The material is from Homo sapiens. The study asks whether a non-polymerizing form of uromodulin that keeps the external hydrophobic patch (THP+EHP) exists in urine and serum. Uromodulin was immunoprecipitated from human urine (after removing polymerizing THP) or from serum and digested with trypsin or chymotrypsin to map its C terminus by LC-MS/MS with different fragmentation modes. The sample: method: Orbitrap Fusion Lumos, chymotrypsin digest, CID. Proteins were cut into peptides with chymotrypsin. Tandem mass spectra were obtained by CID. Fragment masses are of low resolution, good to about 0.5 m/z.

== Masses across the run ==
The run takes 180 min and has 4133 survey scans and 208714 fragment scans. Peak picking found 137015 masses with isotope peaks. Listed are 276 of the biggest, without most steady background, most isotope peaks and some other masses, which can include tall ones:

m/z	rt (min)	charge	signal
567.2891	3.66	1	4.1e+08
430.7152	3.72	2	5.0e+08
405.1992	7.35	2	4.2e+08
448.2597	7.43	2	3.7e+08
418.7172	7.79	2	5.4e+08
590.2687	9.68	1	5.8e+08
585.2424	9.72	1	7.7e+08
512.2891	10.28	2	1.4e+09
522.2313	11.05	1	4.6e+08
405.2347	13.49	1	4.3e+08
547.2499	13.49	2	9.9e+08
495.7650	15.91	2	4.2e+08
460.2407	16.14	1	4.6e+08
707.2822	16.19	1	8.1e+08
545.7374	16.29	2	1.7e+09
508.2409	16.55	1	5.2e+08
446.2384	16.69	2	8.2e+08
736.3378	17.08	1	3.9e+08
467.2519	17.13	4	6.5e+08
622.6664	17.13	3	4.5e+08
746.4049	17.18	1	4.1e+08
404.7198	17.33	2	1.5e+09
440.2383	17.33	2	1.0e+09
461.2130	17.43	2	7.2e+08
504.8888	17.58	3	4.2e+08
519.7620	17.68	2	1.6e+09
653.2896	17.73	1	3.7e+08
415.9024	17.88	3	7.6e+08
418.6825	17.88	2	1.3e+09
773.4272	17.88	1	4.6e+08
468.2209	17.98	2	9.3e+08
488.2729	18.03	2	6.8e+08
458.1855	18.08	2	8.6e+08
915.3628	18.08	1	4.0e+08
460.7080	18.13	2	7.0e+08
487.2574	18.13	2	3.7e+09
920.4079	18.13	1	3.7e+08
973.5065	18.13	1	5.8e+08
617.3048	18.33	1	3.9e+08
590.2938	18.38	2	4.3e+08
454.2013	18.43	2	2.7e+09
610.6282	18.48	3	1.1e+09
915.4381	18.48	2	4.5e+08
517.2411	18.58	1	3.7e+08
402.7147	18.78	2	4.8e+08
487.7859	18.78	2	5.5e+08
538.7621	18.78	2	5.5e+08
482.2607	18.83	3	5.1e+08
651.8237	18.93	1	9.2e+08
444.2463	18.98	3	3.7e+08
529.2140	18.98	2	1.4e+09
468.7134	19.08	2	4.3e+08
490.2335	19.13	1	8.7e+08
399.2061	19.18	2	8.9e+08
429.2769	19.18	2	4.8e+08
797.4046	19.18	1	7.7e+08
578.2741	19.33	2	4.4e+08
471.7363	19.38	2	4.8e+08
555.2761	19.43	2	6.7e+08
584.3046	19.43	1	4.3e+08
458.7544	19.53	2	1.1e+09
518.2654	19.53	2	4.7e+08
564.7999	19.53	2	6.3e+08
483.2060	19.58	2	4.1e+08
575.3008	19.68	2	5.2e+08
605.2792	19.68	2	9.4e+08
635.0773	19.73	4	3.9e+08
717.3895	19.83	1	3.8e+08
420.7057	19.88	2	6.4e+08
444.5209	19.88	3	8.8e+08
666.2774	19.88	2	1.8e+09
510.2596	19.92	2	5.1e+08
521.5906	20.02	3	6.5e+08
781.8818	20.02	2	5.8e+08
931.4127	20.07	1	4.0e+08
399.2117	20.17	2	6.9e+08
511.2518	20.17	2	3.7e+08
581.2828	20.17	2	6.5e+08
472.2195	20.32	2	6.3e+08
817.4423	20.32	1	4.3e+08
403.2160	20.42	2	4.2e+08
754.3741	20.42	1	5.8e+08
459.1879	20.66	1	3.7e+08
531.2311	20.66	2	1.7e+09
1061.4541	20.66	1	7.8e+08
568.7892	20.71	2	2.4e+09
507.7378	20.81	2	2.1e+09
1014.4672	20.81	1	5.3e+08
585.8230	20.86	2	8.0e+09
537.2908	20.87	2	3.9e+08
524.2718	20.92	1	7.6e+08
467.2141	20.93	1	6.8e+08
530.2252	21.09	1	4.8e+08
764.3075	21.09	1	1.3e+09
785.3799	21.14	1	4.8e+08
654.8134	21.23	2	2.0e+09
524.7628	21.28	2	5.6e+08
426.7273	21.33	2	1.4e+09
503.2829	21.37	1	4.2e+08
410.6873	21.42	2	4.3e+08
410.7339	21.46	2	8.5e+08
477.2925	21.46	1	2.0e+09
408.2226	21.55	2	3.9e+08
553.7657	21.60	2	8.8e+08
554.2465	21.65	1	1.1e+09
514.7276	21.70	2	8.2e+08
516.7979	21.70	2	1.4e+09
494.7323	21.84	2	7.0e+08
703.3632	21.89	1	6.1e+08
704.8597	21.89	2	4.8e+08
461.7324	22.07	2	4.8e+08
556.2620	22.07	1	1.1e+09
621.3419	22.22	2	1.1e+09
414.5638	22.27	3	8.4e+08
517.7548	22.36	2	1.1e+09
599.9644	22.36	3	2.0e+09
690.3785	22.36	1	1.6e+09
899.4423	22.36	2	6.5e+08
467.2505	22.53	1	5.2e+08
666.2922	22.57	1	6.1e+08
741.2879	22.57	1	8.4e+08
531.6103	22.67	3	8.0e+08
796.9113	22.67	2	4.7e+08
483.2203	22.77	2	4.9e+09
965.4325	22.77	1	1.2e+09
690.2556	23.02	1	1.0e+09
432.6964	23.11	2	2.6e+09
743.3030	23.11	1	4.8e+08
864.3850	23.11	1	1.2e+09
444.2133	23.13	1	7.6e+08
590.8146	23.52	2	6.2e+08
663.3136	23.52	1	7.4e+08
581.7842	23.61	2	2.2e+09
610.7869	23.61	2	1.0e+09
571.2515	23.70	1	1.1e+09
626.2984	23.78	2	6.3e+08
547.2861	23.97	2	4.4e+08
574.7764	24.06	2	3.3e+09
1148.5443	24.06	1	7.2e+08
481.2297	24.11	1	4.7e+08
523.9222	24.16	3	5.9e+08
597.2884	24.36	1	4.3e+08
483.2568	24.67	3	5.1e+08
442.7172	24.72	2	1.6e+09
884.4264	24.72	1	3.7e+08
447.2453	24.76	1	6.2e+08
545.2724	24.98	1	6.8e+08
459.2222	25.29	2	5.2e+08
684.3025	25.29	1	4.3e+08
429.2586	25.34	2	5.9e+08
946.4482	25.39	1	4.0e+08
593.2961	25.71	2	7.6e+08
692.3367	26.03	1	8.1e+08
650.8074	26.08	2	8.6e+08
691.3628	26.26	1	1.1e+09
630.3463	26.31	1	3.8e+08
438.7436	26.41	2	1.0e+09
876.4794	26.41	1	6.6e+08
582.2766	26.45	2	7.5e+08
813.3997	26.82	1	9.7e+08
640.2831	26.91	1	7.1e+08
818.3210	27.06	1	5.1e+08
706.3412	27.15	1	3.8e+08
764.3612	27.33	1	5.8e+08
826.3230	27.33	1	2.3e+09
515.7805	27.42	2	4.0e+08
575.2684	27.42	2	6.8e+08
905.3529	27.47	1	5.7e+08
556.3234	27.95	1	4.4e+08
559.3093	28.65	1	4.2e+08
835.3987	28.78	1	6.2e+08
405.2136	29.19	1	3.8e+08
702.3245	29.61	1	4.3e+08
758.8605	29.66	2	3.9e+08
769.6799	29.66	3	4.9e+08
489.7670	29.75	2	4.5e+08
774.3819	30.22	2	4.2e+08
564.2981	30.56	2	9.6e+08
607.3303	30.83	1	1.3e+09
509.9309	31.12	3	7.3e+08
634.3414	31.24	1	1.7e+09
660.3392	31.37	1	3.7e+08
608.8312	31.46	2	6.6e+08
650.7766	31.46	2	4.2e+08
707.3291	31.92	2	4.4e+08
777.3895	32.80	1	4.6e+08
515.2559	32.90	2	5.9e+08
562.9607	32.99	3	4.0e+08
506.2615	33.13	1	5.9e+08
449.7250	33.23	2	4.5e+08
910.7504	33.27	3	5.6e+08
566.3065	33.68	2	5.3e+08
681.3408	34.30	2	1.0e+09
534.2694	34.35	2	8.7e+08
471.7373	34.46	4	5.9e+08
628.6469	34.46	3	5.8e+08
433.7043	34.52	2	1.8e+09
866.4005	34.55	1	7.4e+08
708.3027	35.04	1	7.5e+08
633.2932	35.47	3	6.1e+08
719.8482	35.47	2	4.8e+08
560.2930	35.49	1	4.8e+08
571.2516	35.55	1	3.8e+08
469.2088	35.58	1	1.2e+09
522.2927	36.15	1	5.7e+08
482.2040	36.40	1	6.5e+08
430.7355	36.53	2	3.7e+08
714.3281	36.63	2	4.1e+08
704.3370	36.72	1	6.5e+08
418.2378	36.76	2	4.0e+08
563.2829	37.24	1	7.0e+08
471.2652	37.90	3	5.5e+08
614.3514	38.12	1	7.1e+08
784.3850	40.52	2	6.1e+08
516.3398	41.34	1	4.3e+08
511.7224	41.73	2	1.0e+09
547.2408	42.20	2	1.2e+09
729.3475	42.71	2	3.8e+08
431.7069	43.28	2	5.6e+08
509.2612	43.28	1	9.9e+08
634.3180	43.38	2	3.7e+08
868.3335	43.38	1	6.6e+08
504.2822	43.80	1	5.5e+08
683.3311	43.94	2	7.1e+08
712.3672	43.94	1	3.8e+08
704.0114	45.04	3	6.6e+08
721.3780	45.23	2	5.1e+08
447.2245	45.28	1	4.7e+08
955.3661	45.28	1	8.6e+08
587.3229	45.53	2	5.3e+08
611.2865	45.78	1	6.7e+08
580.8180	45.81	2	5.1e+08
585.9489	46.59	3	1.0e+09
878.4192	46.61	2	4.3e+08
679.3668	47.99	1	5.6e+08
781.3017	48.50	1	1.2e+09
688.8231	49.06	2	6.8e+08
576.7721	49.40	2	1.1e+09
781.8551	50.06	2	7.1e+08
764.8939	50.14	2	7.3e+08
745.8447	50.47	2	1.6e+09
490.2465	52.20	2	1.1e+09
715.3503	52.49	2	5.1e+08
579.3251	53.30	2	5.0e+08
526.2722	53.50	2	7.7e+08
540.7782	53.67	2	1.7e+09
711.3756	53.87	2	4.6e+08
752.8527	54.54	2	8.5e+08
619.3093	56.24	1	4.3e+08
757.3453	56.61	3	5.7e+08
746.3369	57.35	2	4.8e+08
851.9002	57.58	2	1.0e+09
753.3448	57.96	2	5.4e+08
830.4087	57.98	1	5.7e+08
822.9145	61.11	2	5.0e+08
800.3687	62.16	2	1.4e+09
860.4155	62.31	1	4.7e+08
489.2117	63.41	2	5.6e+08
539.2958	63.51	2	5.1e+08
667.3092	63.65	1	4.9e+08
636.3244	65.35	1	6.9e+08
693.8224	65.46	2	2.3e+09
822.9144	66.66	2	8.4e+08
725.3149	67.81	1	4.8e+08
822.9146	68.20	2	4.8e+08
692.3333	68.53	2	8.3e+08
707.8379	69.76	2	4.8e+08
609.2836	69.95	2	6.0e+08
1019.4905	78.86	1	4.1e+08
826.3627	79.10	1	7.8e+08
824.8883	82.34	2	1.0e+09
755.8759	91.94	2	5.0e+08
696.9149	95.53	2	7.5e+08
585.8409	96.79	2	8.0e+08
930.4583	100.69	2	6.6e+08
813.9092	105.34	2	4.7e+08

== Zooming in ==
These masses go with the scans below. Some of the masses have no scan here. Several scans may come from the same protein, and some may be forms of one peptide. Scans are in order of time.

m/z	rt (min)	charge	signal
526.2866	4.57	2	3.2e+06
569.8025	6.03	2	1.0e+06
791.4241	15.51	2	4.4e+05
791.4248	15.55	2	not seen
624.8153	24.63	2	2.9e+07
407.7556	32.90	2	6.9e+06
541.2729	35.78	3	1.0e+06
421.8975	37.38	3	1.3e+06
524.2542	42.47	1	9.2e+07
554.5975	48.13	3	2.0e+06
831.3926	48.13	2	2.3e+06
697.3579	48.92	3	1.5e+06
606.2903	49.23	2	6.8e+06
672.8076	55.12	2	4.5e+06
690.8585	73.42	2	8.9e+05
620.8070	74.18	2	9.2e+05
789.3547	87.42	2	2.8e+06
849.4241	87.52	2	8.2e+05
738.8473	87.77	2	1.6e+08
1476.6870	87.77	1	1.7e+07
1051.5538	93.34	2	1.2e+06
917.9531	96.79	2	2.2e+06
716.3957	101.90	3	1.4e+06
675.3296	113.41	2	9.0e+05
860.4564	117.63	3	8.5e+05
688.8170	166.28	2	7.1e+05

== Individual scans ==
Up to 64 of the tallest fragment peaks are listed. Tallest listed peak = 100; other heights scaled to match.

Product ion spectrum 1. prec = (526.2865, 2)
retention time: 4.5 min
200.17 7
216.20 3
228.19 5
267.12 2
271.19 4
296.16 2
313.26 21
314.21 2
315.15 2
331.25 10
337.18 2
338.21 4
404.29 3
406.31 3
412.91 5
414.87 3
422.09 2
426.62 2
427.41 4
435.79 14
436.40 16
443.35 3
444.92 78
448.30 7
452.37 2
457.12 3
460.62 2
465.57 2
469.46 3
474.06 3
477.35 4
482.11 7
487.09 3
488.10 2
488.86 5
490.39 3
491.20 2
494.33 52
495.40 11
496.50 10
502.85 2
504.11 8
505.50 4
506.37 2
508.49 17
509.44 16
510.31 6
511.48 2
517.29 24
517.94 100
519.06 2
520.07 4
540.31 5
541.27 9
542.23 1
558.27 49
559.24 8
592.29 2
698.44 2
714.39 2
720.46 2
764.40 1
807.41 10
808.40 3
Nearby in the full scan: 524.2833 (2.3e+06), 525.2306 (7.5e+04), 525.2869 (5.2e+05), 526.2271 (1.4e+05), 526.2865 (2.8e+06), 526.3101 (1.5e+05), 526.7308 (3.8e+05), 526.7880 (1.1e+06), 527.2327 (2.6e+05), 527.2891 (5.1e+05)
Possible peptides: {"NISKDRRY": 0.99}
Protein: Phosphoglycerate mutase 1 (PGAM1, P18669) (or a close relative)
Annotation: {"200.17": "a2", "228.19": "b2", "338.21": "y2", "435.79": "b7 2+", "443.35": "b4", "477.35": "y3-NH3", "494.33": "y3", "495.40": "y3 isotope", "517.29": "precursor-H2O 2+", "540.31": "b5-H2O", "541.27": "b5-NH3", "542.23": "b5-NH3 isotope", "558.27": "b5", "559.24": "b5 isotope", "714.39": "b6", "807.41": "y6-NH3", "808.40": "y6-NH3 isotope"}

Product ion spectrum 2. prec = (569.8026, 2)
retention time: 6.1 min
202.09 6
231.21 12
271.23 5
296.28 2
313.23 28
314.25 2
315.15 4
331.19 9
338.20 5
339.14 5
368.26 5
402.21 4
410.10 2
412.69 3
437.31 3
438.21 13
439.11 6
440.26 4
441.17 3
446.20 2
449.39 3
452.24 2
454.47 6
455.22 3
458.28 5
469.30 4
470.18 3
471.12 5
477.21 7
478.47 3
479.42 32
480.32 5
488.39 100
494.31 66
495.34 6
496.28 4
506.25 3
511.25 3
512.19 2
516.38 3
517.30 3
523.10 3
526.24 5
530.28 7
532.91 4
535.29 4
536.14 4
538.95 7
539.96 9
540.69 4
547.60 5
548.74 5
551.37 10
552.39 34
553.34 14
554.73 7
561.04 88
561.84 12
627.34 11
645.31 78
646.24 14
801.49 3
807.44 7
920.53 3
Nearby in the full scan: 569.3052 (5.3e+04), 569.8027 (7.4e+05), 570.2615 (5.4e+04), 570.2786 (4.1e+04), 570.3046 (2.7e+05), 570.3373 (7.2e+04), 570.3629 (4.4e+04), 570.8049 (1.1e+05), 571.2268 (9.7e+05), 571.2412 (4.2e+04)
Compared with scan 1, the neutral mass is about 87.03 Da heavier. Recurring here: scan 1's y2 and y3. Moved by the same mass, divided by the ion's charge: scan 1's b2 to 315.15 (b3 here), b4 to 530.28 (b5 here), b5 to 645.31 (b6 here), b6 to 801.49 (b7 here), b7 2+ to 479.42 (b8 2+ here).
Possible peptides: {"SNISKDRRY": 0.99}
Protein: Phosphoglycerate mutase 1 (PGAM1, P18669) (or a close relative)
Annotation: {"202.09": "b2", "315.15": "b3", "338.20": "y2", "402.21": "b4", "477.21": "y3-NH3", "479.42": "b8 2+", "494.31": "y3", "495.34": "y3 isotope", "530.28": "b5", "561.04": "precursor-H2O 2+", "627.34": "b6-H2O", "645.31": "b6", "646.24": "b6 isotope", "801.49": "b7", "807.44": "y6-NH3", "920.53": "y7-NH3"}

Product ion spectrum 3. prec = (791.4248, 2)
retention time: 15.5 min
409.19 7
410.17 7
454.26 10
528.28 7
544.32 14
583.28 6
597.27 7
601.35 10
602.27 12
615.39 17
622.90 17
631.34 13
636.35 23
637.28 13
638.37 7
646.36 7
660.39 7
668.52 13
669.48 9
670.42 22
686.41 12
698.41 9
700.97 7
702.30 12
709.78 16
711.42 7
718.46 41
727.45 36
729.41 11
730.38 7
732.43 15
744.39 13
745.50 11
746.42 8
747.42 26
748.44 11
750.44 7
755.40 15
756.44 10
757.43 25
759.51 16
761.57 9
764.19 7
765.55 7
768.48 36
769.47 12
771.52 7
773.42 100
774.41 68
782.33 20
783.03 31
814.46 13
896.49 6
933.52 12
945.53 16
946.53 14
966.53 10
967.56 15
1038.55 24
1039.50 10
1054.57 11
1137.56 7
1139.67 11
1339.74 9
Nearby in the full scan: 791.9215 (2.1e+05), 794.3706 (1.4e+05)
Possible peptides: {"NKAETAAKHGEAQVK": 0.99}
Protein: Phosphoglycerate mutase 1 (PGAM1, P18669) (or a close relative)
Annotation: {"544.32": "b5", "597.27": "b6-H2O", "615.39": "b6", "631.34": "y6", "670.42": "y13 2+", "686.41": "b7", "718.46": "b14 2+", "750.44": "y7-H2O", "768.48": "y7", "769.47": "y7 isotope", "782.33": "precursor-H2O 2+", "814.46": "b8", "896.49": "y8", "933.52": "b9-H2O", "967.56": "y9", "1038.55": "y10", "1039.50": "y10 isotope", "1137.56": "b11", "1139.67": "y11", "1339.74": "y13"}

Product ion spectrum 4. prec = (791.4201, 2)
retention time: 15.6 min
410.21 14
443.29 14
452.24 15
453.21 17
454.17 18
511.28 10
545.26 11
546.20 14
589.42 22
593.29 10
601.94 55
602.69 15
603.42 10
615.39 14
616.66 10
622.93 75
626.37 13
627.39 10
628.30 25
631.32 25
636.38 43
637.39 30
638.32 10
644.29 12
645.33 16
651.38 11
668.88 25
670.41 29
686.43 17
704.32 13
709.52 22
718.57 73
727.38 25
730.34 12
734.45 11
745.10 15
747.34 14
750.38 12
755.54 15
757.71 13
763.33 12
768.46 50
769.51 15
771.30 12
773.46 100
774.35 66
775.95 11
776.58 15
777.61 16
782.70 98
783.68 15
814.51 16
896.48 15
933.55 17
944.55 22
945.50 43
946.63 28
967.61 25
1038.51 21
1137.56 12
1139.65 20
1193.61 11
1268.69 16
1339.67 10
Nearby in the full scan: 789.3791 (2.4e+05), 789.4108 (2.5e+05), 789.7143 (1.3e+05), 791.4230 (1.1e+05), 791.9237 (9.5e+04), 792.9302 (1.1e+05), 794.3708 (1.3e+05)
The same precursor as scan 3 and at about the same time. Recurring here: scan 3's y6, y7, y8, y9, y10, y11, y13 and y13 2+.
Possible peptides: {"NKAETAAKHGEAQVK": 0.99}
Protein: Phosphoglycerate mutase 1 (PGAM1, P18669) (or a close relative)
Annotation: {"443.29": "b4", "615.39": "b6", "631.32": "y6", "670.41": "y13 2+", "686.43": "b7", "718.57": "b14 2+", "734.45": "y14 2+", "750.38": "y7-H2O", "768.46": "y7", "769.51": "y7 isotope", "782.70": "precursor-H2O 2+", "814.51": "b8", "896.48": "y8", "933.55": "b9-H2O", "967.61": "y9", "1038.51": "y10", "1137.56": "b11", "1139.65": "y11", "1268.69": "y12", "1339.67": "y13"}

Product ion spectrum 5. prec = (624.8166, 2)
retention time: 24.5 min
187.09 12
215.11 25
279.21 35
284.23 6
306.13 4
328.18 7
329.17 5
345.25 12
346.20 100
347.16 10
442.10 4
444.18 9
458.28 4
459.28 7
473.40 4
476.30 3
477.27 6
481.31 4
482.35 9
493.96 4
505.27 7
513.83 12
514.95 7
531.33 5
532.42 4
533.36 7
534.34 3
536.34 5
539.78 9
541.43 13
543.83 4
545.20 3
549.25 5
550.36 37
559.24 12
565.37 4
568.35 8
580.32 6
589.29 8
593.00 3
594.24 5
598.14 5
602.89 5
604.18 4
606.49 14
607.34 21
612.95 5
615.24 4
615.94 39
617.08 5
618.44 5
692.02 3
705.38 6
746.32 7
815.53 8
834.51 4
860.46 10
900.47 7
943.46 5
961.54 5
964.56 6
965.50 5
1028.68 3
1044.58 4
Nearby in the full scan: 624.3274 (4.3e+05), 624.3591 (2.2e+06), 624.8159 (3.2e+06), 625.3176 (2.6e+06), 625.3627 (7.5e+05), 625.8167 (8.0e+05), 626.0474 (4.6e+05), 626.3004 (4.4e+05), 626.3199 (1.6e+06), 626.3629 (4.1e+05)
Possible peptides: {"LGDEETVRKAM": 0.99}
Protein: Phosphoglycerate mutase 1 (PGAM1, P18669) (or a close relative)
Annotation: {"482.35": "y8 2+", "505.27": "y4", "539.78": "y9 2+", "541.43": "b10-H2O 2+", "550.36": "b10 2+", "559.24": "y10-H2O 2+", "615.94": "precursor-H2O 2+", "705.38": "y6", "834.51": "y7", "900.47": "b8", "1028.68": "b9"}

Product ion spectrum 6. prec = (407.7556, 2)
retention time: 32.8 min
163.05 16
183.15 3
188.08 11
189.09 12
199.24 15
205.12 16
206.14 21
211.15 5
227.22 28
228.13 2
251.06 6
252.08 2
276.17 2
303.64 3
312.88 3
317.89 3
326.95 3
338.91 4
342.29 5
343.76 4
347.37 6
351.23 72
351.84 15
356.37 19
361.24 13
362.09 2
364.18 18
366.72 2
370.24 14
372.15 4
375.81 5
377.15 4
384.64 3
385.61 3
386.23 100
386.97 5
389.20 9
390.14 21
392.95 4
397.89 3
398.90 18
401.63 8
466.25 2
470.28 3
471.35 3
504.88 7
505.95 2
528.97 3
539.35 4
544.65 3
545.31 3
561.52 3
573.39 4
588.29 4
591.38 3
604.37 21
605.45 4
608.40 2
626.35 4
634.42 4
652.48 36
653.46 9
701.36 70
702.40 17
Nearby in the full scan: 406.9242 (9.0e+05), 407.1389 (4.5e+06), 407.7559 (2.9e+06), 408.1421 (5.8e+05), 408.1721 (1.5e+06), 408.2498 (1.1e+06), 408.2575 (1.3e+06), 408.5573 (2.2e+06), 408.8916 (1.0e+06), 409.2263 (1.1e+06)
Possible peptides: {"IPKVTISG": 0.95}
Protein: Corticosteroid-binding globulin (SERPINA6, P08185)
Annotation: {"163.05": "y2", "183.15": "a2", "211.15": "b2", "276.17": "y3", "351.23": "y7 2+", "370.24": "b7 2+", "377.15": "y4", "398.90": "precursor-H2O 2+", "539.35": "b5", "604.37": "y6", "605.45": "y6 isotope", "634.42": "b6-H2O", "652.48": "b6", "653.46": "b6 isotope", "701.36": "y7", "702.40": "y7 isotope"}

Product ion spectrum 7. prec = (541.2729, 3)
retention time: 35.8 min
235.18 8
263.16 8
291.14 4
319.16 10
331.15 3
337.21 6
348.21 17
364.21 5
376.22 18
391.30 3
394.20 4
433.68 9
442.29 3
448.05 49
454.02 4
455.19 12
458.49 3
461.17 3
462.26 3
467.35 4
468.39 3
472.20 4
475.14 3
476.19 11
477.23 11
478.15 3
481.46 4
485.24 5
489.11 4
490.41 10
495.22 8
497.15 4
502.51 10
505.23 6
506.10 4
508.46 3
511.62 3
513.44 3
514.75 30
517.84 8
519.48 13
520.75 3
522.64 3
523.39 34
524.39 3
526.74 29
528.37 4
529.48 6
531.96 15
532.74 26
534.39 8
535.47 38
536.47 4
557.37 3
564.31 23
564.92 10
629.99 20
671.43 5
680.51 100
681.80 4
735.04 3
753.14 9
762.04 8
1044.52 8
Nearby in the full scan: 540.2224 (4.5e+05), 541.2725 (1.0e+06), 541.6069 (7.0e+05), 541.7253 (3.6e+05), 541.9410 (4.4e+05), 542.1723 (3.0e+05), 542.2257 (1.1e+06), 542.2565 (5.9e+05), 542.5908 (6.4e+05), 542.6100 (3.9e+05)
Possible peptides: no confident match

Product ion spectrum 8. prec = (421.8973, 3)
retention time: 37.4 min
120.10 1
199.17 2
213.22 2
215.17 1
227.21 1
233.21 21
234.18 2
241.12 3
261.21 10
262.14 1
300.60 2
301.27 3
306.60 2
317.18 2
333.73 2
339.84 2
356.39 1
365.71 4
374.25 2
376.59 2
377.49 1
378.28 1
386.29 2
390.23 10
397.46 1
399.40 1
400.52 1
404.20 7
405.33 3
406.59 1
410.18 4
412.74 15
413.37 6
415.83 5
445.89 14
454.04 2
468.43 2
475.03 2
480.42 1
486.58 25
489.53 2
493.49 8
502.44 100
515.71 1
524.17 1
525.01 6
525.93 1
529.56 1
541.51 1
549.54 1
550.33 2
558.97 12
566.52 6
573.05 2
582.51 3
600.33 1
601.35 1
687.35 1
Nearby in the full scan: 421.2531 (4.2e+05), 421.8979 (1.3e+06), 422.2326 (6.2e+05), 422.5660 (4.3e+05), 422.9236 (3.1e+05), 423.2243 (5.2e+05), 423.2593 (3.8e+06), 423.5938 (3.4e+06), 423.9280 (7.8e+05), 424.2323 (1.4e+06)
Possible peptides: {"FILPDKGKMNT": 0.99}
Protein: Corticosteroid-binding globulin (SERPINA6, P08185)
Annotation: {"233.21": "a2", "261.21": "b2", "374.25": "b3", "386.29": "b7 2+", "445.89": "y8 2+", "493.49": "y9-H2O 2+ or y4", "502.44": "y9 2+", "558.97": "y10 2+"}

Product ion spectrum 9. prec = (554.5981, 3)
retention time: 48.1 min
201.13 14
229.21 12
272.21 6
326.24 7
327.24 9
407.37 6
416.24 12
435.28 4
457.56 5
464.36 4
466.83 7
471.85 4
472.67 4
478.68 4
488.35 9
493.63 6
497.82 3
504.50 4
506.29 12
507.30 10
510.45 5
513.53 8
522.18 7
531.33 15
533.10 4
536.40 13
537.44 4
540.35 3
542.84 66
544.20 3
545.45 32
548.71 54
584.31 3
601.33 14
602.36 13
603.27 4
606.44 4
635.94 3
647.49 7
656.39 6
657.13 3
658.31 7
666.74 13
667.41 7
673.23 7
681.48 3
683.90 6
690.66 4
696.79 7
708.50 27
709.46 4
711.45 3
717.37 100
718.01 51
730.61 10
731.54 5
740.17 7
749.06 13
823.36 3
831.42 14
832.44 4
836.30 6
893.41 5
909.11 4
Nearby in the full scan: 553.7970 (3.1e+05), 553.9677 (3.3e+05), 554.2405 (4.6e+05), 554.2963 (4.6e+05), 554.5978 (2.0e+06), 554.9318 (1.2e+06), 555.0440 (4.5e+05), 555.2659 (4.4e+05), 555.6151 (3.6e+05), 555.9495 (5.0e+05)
Possible peptides: {"N(deam)LTERSETEIHQGF": 0.95}
Protein: Corticosteroid-binding globulin (SERPINA6, P08185)
Annotation: {"201.13": "a2", "229.21": "b2", "416.24": "y7 2+ or b7 2+", "466.83": "b8 2+", "488.35": "y4", "531.33": "b9 2+", "548.71": "precursor-H2O 3+", "584.31": "y5-NH3", "601.33": "y5", "656.39": "b11 2+", "666.74": "y11 2+", "708.50": "y12-H2O 2+", "717.37": "y12 2+", "730.61": "y6", "731.54": "y6 isotope", "749.06": "b13 2+", "831.42": "y7 or b7"}

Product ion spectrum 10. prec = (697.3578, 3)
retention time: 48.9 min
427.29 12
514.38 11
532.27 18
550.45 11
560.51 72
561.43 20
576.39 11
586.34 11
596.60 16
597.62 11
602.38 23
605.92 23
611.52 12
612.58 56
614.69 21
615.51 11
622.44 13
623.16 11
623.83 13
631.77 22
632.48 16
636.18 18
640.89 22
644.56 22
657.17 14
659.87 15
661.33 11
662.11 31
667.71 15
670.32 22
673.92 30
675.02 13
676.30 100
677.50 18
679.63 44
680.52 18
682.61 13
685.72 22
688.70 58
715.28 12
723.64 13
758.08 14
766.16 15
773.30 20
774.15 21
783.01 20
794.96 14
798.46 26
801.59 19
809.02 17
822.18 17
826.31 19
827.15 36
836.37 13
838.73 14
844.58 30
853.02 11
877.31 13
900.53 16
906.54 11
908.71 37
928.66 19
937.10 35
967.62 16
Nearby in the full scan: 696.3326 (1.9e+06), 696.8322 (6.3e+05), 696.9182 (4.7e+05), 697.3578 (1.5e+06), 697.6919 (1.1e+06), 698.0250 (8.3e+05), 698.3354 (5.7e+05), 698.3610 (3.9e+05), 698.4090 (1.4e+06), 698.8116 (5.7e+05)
Possible peptides: {"LGDEETVRKAM(ox)EAVAAQGKA": 0.99}
Protein: Phosphoglycerate mutase 1 (PGAM1, P18669) (or a close relative)
Annotation: {"550.45": "b10 2+", "623.83": "b11 2+", "644.56": "y7", "673.92": "y13 2+", "688.70": "b12 2+", "774.15": "y15 2+", "809.02": "b15 2+", "838.73": "y16 2+", "844.58": "y9 or b16 2+", "900.53": "b8", "908.71": "b17 2+", "937.10": "b18 2+"}

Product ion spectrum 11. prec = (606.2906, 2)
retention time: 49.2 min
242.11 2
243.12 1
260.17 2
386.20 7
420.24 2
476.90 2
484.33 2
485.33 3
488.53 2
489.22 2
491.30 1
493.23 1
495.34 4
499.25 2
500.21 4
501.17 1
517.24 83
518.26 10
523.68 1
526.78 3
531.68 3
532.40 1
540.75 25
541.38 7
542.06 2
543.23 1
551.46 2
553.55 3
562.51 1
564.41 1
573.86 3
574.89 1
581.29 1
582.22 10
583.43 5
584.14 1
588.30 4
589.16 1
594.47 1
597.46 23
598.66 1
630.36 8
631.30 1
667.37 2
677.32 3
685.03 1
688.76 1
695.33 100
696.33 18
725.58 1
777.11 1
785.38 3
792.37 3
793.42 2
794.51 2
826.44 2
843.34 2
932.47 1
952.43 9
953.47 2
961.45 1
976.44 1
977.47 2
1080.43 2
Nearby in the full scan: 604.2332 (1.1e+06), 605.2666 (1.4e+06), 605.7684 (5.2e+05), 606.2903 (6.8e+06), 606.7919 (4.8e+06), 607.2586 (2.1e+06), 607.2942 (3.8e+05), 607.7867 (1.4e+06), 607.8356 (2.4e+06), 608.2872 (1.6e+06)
Possible peptides: {"LHDSELPC(cam)QL": 0.99}
Protein: Corticosteroid-binding globulin (SERPINA6, P08185)
Annotation: {"242.11": "y2-H2O", "476.90": "b8 2+", "500.21": "y4-NH3", "501.17": "y4-NH3 isotope", "517.24": "y4", "518.26": "y4 isotope", "540.75": "b9 2+ or y9-H2O 2+", "582.22": "b5", "597.46": "precursor-H2O 2+", "630.36": "y5", "631.30": "y5 isotope", "677.32": "b6-H2O", "695.33": "b6", "696.33": "b6 isotope", "792.37": "b7", "793.42": "b7 isotope", "952.43": "b8", "953.47": "b8 isotope"}

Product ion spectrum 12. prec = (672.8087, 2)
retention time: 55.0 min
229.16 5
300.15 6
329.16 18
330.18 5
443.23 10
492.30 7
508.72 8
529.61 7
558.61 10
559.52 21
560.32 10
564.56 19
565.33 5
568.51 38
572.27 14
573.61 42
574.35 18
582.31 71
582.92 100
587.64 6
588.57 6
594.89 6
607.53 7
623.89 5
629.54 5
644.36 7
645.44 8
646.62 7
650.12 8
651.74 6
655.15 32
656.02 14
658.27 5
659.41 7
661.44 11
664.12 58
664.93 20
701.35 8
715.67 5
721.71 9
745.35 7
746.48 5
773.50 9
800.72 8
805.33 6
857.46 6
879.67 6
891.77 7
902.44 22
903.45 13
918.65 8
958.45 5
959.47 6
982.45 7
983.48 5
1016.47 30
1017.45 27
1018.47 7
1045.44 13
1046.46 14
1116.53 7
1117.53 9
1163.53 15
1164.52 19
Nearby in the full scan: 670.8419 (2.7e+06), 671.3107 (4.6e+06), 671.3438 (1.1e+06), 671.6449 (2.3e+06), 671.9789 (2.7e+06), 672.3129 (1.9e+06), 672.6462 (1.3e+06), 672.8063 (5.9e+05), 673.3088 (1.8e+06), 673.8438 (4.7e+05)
Possible peptides: {"DLASTREENFY": 0.99}
Protein: Corticosteroid-binding globulin (SERPINA6, P08185)
Annotation: {"229.16": "b2", "300.15": "b3", "329.16": "y2", "443.23": "y3", "572.27": "y4", "582.31": "b10 2+", "644.36": "b6", "664.12": "precursor-H2O 2+", "701.35": "y5", "745.35": "a7", "773.50": "b7", "857.46": "y6", "902.44": "b8", "903.45": "b8 isotope", "958.45": "y7", "1016.47": "b9", "1045.44": "y8", "1116.53": "y9", "1163.53": "b10"}

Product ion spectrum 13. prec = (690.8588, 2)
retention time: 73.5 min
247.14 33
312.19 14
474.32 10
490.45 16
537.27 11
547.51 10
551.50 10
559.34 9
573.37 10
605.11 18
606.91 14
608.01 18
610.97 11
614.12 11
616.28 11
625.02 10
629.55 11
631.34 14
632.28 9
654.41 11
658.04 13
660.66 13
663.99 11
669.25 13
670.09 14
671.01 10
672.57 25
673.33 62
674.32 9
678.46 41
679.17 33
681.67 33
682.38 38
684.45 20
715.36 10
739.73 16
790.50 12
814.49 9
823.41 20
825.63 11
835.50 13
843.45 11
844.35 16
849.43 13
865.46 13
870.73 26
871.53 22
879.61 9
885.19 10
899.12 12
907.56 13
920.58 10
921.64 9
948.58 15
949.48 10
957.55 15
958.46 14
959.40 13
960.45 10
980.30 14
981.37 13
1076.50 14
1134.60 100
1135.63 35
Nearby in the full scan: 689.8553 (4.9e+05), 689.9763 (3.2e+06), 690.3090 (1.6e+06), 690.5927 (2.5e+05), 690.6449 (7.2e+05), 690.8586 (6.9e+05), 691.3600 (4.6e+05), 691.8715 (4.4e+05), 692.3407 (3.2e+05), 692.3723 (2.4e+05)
Possible peptides: {"YVDETTVVKVPM": 0.99}
Protein: Corticosteroid-binding globulin (SERPINA6, P08185)
Annotation: {"247.14": "y2", "474.32": "y4", "573.37": "y5", "672.57": "y6", "681.67": "precursor-H2O 2+", "907.56": "b8", "1134.60": "b10", "1135.63": "b10 isotope"}

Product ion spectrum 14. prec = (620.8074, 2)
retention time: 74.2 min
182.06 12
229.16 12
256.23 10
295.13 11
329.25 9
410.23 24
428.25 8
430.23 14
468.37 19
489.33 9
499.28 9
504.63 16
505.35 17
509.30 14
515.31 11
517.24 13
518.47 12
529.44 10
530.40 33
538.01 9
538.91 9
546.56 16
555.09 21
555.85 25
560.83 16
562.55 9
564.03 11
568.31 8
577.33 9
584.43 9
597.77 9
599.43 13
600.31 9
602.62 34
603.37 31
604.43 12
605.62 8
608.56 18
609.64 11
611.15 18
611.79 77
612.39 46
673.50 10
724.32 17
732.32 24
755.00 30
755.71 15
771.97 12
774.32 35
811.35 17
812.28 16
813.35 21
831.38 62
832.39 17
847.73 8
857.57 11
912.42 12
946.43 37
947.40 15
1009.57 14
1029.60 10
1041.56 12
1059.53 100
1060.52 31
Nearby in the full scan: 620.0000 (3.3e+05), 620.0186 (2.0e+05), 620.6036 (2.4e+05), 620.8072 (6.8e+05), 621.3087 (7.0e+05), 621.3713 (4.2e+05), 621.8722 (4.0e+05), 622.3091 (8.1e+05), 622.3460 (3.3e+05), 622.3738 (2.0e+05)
Possible peptides: {"SAGLTSSQVDLY": 0.99}
Protein: Corticosteroid-binding globulin (SERPINA6, P08185)
Annotation: {"182.06": "y1", "295.13": "y2", "329.25": "b4", "410.23": "y3", "430.23": "b5", "499.28": "b6-H2O", "509.30": "y4", "517.24": "b6", "611.79": "precursor-H2O 2+", "724.32": "y6", "732.32": "b8", "811.35": "y7", "813.35": "b9-H2O", "831.38": "b9", "832.39": "b9 isotope", "912.42": "y8", "946.43": "b10", "947.40": "b10 isotope", "1041.56": "b11-H2O", "1059.53": "b11", "1060.52": "b11 isotope"}

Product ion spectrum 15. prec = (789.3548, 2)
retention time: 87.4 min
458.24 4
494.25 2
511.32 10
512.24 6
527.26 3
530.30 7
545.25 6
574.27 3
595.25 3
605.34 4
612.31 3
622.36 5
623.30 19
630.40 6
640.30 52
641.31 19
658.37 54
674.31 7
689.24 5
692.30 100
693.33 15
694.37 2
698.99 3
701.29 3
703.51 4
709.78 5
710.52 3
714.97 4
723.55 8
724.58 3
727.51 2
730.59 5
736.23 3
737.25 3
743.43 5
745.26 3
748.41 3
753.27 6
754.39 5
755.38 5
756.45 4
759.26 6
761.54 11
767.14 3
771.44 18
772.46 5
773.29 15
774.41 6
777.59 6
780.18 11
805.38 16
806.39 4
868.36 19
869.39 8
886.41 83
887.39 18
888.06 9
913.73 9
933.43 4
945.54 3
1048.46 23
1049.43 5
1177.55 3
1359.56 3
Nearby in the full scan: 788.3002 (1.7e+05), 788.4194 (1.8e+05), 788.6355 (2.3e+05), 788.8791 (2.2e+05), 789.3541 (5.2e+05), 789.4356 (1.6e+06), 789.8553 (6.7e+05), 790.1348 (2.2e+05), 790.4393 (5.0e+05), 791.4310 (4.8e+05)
Possible peptides: {"ADLTEDQLPSC(cam)ESL": 0.99}
Protein: Phosphoglycerate mutase 1 (PGAM1, P18669)
Annotation: {"530.30": "b5", "595.25": "y5", "674.31": "y6-H2O", "692.30": "y6", "693.33": "y6 isotope", "755.38": "b7-H2O", "773.29": "b7", "774.41": "b7 isotope", "780.18": "precursor-H2O 2+", "805.38": "y7", "806.39": "y7 isotope", "868.36": "b8-H2O", "886.41": "b8", "887.39": "b8 isotope", "933.43": "y8", "1048.46": "y9", "1049.43": "y9 isotope", "1177.55": "y10", "1359.56": "b12"}

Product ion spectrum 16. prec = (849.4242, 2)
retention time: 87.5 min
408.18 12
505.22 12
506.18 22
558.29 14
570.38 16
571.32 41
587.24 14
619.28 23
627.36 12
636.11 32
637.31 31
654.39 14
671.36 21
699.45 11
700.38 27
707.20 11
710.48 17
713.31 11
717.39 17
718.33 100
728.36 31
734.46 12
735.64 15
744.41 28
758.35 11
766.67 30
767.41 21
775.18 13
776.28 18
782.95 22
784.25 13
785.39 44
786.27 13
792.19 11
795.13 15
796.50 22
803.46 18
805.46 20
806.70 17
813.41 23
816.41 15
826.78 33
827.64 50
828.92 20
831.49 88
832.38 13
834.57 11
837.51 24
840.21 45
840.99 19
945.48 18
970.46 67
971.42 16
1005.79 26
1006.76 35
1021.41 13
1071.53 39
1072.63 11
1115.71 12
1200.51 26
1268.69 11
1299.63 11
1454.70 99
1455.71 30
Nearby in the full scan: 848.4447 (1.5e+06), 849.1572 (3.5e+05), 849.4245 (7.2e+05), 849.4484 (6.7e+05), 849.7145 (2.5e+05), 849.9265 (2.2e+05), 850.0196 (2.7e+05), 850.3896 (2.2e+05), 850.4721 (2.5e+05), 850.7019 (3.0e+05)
Possible peptides: {"GLDIVETPEGEKWPQ": 0.99}
Protein: Protocadherin-9 (PCDH9, Q9HC56)
Annotation: {"558.29": "y4", "627.36": "b6", "700.38": "a7", "728.36": "b7", "744.41": "y6", "840.21": "precursor-H2O 2+", "970.46": "y8", "971.42": "y8 isotope", "1071.53": "y9", "1072.63": "y9 isotope", "1200.51": "y10", "1268.69": "b12", "1299.63": "y11", "1454.70": "b13", "1455.71": "b13 isotope"}

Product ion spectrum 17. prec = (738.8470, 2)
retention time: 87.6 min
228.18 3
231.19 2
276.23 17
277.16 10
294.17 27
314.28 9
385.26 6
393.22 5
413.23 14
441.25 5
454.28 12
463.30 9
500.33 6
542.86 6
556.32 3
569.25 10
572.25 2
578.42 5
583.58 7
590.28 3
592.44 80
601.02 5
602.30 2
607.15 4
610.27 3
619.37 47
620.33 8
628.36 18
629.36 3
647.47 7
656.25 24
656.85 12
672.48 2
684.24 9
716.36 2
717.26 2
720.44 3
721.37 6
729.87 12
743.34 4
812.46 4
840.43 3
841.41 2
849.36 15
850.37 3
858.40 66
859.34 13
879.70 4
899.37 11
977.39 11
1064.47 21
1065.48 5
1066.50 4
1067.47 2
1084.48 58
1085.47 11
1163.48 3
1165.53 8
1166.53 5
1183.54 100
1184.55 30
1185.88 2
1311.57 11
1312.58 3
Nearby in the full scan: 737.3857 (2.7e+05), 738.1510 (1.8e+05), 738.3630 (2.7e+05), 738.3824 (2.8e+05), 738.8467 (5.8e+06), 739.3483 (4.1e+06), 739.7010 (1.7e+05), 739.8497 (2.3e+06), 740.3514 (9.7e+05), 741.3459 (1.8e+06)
Possible peptides: {"VVDVSQDDPEVQF": 0.99}
Annotation: {"276.23": "y2-H2O", "294.17": "y2", "314.28": "b3", "385.26": "a4", "393.22": "y3", "413.23": "b4", "500.33": "b5", "602.30": "y5-NH3", "610.27": "b6-H2O", "619.37": "y5", "620.33": "y5 isotope", "628.36": "b6", "629.36": "b6 isotope", "716.36": "y6-H2O", "729.87": "precursor-H2O 2+", "743.34": "b7", "840.43": "b8-H2O", "849.36": "y7", "850.37": "y7 isotope", "858.40": "b8", "859.34": "b8 isotope", "977.39": "y8", "1064.47": "y9", "1065.48": "y9 isotope", "1084.48": "b10", "1085.47": "b10 isotope", "1163.48": "y10", "1165.53": "b11-H2O", "1183.54": "b11", "1184.55": "b11 isotope", "1311.57": "b12", "1312.58": "b12 isotope"}

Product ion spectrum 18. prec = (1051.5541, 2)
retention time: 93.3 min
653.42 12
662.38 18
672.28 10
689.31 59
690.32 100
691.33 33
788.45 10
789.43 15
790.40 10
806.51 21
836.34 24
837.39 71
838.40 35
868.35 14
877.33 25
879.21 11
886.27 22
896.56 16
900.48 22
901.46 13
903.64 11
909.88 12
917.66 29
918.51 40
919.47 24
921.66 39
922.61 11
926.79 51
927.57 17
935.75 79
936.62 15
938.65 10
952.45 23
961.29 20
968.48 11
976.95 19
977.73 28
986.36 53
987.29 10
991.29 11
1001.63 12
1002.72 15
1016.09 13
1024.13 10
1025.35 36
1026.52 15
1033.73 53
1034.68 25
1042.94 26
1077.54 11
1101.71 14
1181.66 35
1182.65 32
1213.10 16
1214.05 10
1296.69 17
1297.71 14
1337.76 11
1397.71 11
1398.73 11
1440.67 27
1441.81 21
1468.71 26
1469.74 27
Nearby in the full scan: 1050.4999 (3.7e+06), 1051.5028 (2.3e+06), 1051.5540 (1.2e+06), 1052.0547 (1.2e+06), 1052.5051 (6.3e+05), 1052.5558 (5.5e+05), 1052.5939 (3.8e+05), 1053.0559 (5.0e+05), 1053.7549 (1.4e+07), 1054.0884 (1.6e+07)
Possible peptides: {"KAVLQLNEEGVDTAGSTGVTL": 0.99}
Protein: Corticosteroid-binding globulin (SERPINA6, P08185)
Annotation: {"653.42": "b6", "788.45": "y9-H2O", "806.51": "y9", "896.56": "b8", "921.66": "y10", "922.61": "y10 isotope", "935.75": "b19 2+", "1025.35": "b9", "1026.52": "b9 isotope", "1077.54": "y12", "1181.66": "b11", "1182.65": "b11 isotope", "1296.69": "b12", "1297.71": "b12 isotope", "1397.71": "b13", "1398.73": "b13 isotope", "1468.71": "b14", "1469.74": "b14 isotope"}

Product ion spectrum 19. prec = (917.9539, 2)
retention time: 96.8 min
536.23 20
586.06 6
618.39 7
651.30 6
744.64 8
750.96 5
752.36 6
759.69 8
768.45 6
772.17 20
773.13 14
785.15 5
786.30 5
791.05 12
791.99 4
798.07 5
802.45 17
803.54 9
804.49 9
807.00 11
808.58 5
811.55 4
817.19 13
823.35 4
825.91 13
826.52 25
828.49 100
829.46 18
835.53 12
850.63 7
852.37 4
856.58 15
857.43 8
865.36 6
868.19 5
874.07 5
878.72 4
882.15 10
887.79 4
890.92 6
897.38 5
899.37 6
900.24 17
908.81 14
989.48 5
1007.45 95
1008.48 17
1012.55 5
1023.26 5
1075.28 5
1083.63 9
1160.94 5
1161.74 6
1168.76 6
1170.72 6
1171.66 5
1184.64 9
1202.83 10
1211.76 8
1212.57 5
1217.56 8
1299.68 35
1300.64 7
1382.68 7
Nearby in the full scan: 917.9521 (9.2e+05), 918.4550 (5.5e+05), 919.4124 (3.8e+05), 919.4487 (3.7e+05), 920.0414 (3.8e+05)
Possible peptides: {"INSRFPIPSATDPDTGF": 0.99}
Protein: Protocadherin-9 (PCDH9, Q9HC56)
Annotation: {"536.23": "y5", "618.39": "b5", "651.30": "y6", "752.36": "y7", "807.00": "b15 2+", "811.55": "b7-NH3", "823.35": "y8", "828.49": "b7", "829.46": "b7 isotope", "835.53": "b16 2+", "908.81": "precursor-H2O 2+", "989.48": "y10-H2O", "1007.45": "y10", "1008.48": "y10 isotope", "1012.55": "b9", "1083.63": "b10", "1184.64": "b11", "1217.56": "y12", "1299.68": "b12", "1300.64": "b12 isotope"}

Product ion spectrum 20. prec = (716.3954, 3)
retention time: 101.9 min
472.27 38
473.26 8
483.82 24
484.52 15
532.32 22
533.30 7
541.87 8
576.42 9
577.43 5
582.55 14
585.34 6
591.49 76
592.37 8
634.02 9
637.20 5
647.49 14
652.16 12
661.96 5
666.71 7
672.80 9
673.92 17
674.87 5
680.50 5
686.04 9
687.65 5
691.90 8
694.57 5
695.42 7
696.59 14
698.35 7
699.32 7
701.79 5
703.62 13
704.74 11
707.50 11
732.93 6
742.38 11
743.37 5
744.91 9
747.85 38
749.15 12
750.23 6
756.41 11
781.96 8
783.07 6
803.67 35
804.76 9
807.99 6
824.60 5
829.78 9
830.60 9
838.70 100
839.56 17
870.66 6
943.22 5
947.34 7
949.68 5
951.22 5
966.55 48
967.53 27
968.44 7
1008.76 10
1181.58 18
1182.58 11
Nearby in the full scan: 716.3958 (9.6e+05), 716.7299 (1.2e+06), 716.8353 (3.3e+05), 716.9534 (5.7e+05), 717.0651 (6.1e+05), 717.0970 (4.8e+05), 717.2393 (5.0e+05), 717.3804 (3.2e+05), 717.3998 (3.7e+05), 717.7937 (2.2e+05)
Possible peptides: {"TIREELPENVPIGNIPKDL": 0.99}
Protein: Protocadherin-9 (PCDH9, Q9HC56)
Annotation: {"472.27": "y4", "473.26": "y4 isotope", "483.82": "y9 2+", "541.87": "b9 2+", "585.34": "y5", "591.49": "b10 2+", "696.59": "b12 2+", "699.32": "y6", "703.62": "y13 2+", "742.38": "b6", "743.37": "b6 isotope", "756.41": "y7", "781.96": "b14 2+", "824.60": "y15 2+", "838.70": "b15 2+", "951.22": "b17 2+", "966.55": "y9", "967.53": "y9 isotope", "1008.76": "b18 2+", "1181.58": "b10", "1182.58": "b10 isotope"}

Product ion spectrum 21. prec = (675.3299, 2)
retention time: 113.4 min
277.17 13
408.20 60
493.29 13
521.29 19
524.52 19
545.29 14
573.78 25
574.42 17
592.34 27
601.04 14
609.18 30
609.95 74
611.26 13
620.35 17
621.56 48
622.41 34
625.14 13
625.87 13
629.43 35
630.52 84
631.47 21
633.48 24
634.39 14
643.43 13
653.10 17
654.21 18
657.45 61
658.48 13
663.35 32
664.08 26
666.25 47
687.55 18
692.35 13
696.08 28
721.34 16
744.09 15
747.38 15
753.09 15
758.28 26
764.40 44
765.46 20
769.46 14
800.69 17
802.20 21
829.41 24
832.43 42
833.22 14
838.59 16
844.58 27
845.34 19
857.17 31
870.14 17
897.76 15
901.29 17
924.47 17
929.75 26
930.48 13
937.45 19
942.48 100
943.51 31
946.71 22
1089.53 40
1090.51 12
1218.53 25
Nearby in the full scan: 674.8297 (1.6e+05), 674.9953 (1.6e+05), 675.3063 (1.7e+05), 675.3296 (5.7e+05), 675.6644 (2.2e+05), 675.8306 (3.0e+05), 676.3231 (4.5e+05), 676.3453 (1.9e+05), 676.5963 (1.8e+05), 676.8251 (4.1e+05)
Possible peptides: {"LEGLSEEAIM(ox)EL": 0.99}
Protein: Phosphoglycerate mutase 1 (PGAM1, P18669)
Annotation: {"408.20": "y3", "521.29": "y4", "592.34": "y5", "611.26": "b6-H2O", "629.43": "b6", "666.25": "precursor-H2O 2+", "721.34": "y6", "758.28": "b7", "829.41": "b8", "924.47": "b9-H2O", "937.45": "y8", "942.48": "b9", "943.51": "b9 isotope", "1089.53": "b10", "1090.51": "b10 isotope", "1218.53": "b11"}

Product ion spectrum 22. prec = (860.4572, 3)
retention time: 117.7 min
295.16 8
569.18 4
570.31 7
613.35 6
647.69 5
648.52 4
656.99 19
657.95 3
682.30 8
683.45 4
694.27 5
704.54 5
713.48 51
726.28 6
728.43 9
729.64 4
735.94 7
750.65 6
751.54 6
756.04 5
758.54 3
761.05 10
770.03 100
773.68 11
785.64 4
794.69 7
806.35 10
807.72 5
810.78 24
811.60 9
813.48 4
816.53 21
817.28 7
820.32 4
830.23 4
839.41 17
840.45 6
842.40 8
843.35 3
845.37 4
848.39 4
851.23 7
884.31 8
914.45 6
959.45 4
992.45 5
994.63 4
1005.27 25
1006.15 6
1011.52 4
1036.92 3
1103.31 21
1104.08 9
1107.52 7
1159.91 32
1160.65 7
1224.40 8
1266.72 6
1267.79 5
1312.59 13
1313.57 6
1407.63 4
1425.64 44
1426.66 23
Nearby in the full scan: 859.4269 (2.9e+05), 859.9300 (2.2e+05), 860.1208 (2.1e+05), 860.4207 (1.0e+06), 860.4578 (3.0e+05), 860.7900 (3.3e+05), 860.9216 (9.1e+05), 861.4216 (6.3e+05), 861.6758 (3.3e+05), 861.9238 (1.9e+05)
Possible peptides: {"VRVKLEDENDNPPIFNQPVIEL at M+1": 0.90}
Protein: Protocadherin-9 (PCDH9, Q9HC56)
Annotation: {"570.31": "y5", "656.99": "b11 2+", "773.68": "b20 3+", "816.53": "b21 3+", "959.45": "y8", "1005.27": "b17 2+", "1103.31": "b19 2+", "1159.91": "b20 2+", "1224.40": "b21 2+", "1266.72": "y11", "1267.79": "y11 isotope", "1312.59": "b11", "1313.57": "b11 isotope"}

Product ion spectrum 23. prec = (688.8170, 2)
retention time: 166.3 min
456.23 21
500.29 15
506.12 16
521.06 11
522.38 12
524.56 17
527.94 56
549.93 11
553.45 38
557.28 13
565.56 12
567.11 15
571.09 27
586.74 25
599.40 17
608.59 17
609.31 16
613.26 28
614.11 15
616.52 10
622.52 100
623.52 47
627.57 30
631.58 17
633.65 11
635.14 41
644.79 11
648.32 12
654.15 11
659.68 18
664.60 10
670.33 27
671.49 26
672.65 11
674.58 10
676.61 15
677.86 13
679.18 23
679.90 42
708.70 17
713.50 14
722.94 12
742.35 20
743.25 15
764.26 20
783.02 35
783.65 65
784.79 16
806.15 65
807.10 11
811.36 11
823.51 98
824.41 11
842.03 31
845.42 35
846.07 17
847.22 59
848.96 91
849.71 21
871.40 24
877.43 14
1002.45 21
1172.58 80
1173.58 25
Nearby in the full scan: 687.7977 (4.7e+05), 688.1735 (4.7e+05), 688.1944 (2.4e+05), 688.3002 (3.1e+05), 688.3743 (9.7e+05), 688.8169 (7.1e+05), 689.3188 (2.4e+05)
Possible peptides: {"DLGDVLEEMGIAD": 0.90}
Protein: Corticosteroid-binding globulin (SERPINA6, P08185)
Annotation: {"500.29": "b5", "506.12": "y5", "613.26": "b6", "614.11": "b6 isotope", "635.14": "y6", "679.90": "precursor-H2O 2+", "742.35": "b7", "764.26": "y7", "871.40": "b8", "877.43": "y8", "1002.45": "b9", "1172.58": "b11", "1173.58": "b11 isotope"}

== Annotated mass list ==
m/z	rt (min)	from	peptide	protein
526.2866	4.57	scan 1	NISKDRRY	PGAM1 (or a close relative)
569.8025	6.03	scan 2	SNISKDRRY	PGAM1 (or a close relative)
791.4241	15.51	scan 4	NKAETAAKHGEAQVK	PGAM1 (or a close relative)
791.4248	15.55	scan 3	NKAETAAKHGEAQVK	PGAM1 (or a close relative)
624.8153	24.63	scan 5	LGDEETVRKAM	PGAM1 (or a close relative)
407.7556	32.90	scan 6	IPKVTISG	SERPINA6
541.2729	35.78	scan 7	unknown	-
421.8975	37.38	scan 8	FILPDKGKMNT	SERPINA6
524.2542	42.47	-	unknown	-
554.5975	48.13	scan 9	N(deam)LTERSETEIHQGF	SERPINA6
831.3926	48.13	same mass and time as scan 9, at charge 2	N(deam)LTERSETEIHQGF	SERPINA6
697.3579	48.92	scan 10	LGDEETVRKAM(ox)EAVAAQGKA	PGAM1 (or a close relative)
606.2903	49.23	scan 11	LHDSELPC(cam)QL	SERPINA6
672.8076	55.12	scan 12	DLASTREENFY	SERPINA6
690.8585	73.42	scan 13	YVDETTVVKVPM	SERPINA6
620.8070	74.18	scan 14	SAGLTSSQVDLY	SERPINA6
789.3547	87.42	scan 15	ADLTEDQLPSC(cam)ESL	PGAM1
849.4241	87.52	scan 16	GLDIVETPEGEKWPQ	PCDH9
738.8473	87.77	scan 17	VVDVSQDDPEVQF	-
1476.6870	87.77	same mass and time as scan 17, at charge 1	VVDVSQDDPEVQF	-
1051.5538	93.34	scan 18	KAVLQLNEEGVDTAGSTGVTL	SERPINA6
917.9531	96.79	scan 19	INSRFPIPSATDPDTGF	PCDH9
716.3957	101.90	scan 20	TIREELPENVPIGNIPKDL	PCDH9
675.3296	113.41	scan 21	LEGLSEEAIM(ox)EL	PGAM1
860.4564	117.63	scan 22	VRVKLEDENDNPPIFNQPVIEL at M+1	PCDH9
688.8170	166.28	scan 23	DLGDVLEEMGIAD	SERPINA6

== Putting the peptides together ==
- Scans 1, 2, 3, 4, 5, 10, 15 and 21: 7 peptides of Phosphoglycerate mutase 1 (PGAM1, P18669). These scans cover residues 99-113, 134-156, 197-208 and 233-252 of its 254 residues. 5 of the peptides could also come from a close relative.
- Scans 6, 8, 9, 11, 12, 13, 14, 18 and 23: 9 peptides of Corticosteroid-binding globulin (SERPINA6, P08185). These scans cover residues 96-109, 212-233, 243-252, 265-275, 289-308, 311-323 and 348-368 of its 405 residues.
- Scans 16, 19, 20 and 22: 4 peptides of Protocadherin-9 (PCDH9, Q9HC56). These scans cover residues 29-47, 157-173, 189-203 and 455-476 of its 1237 residues.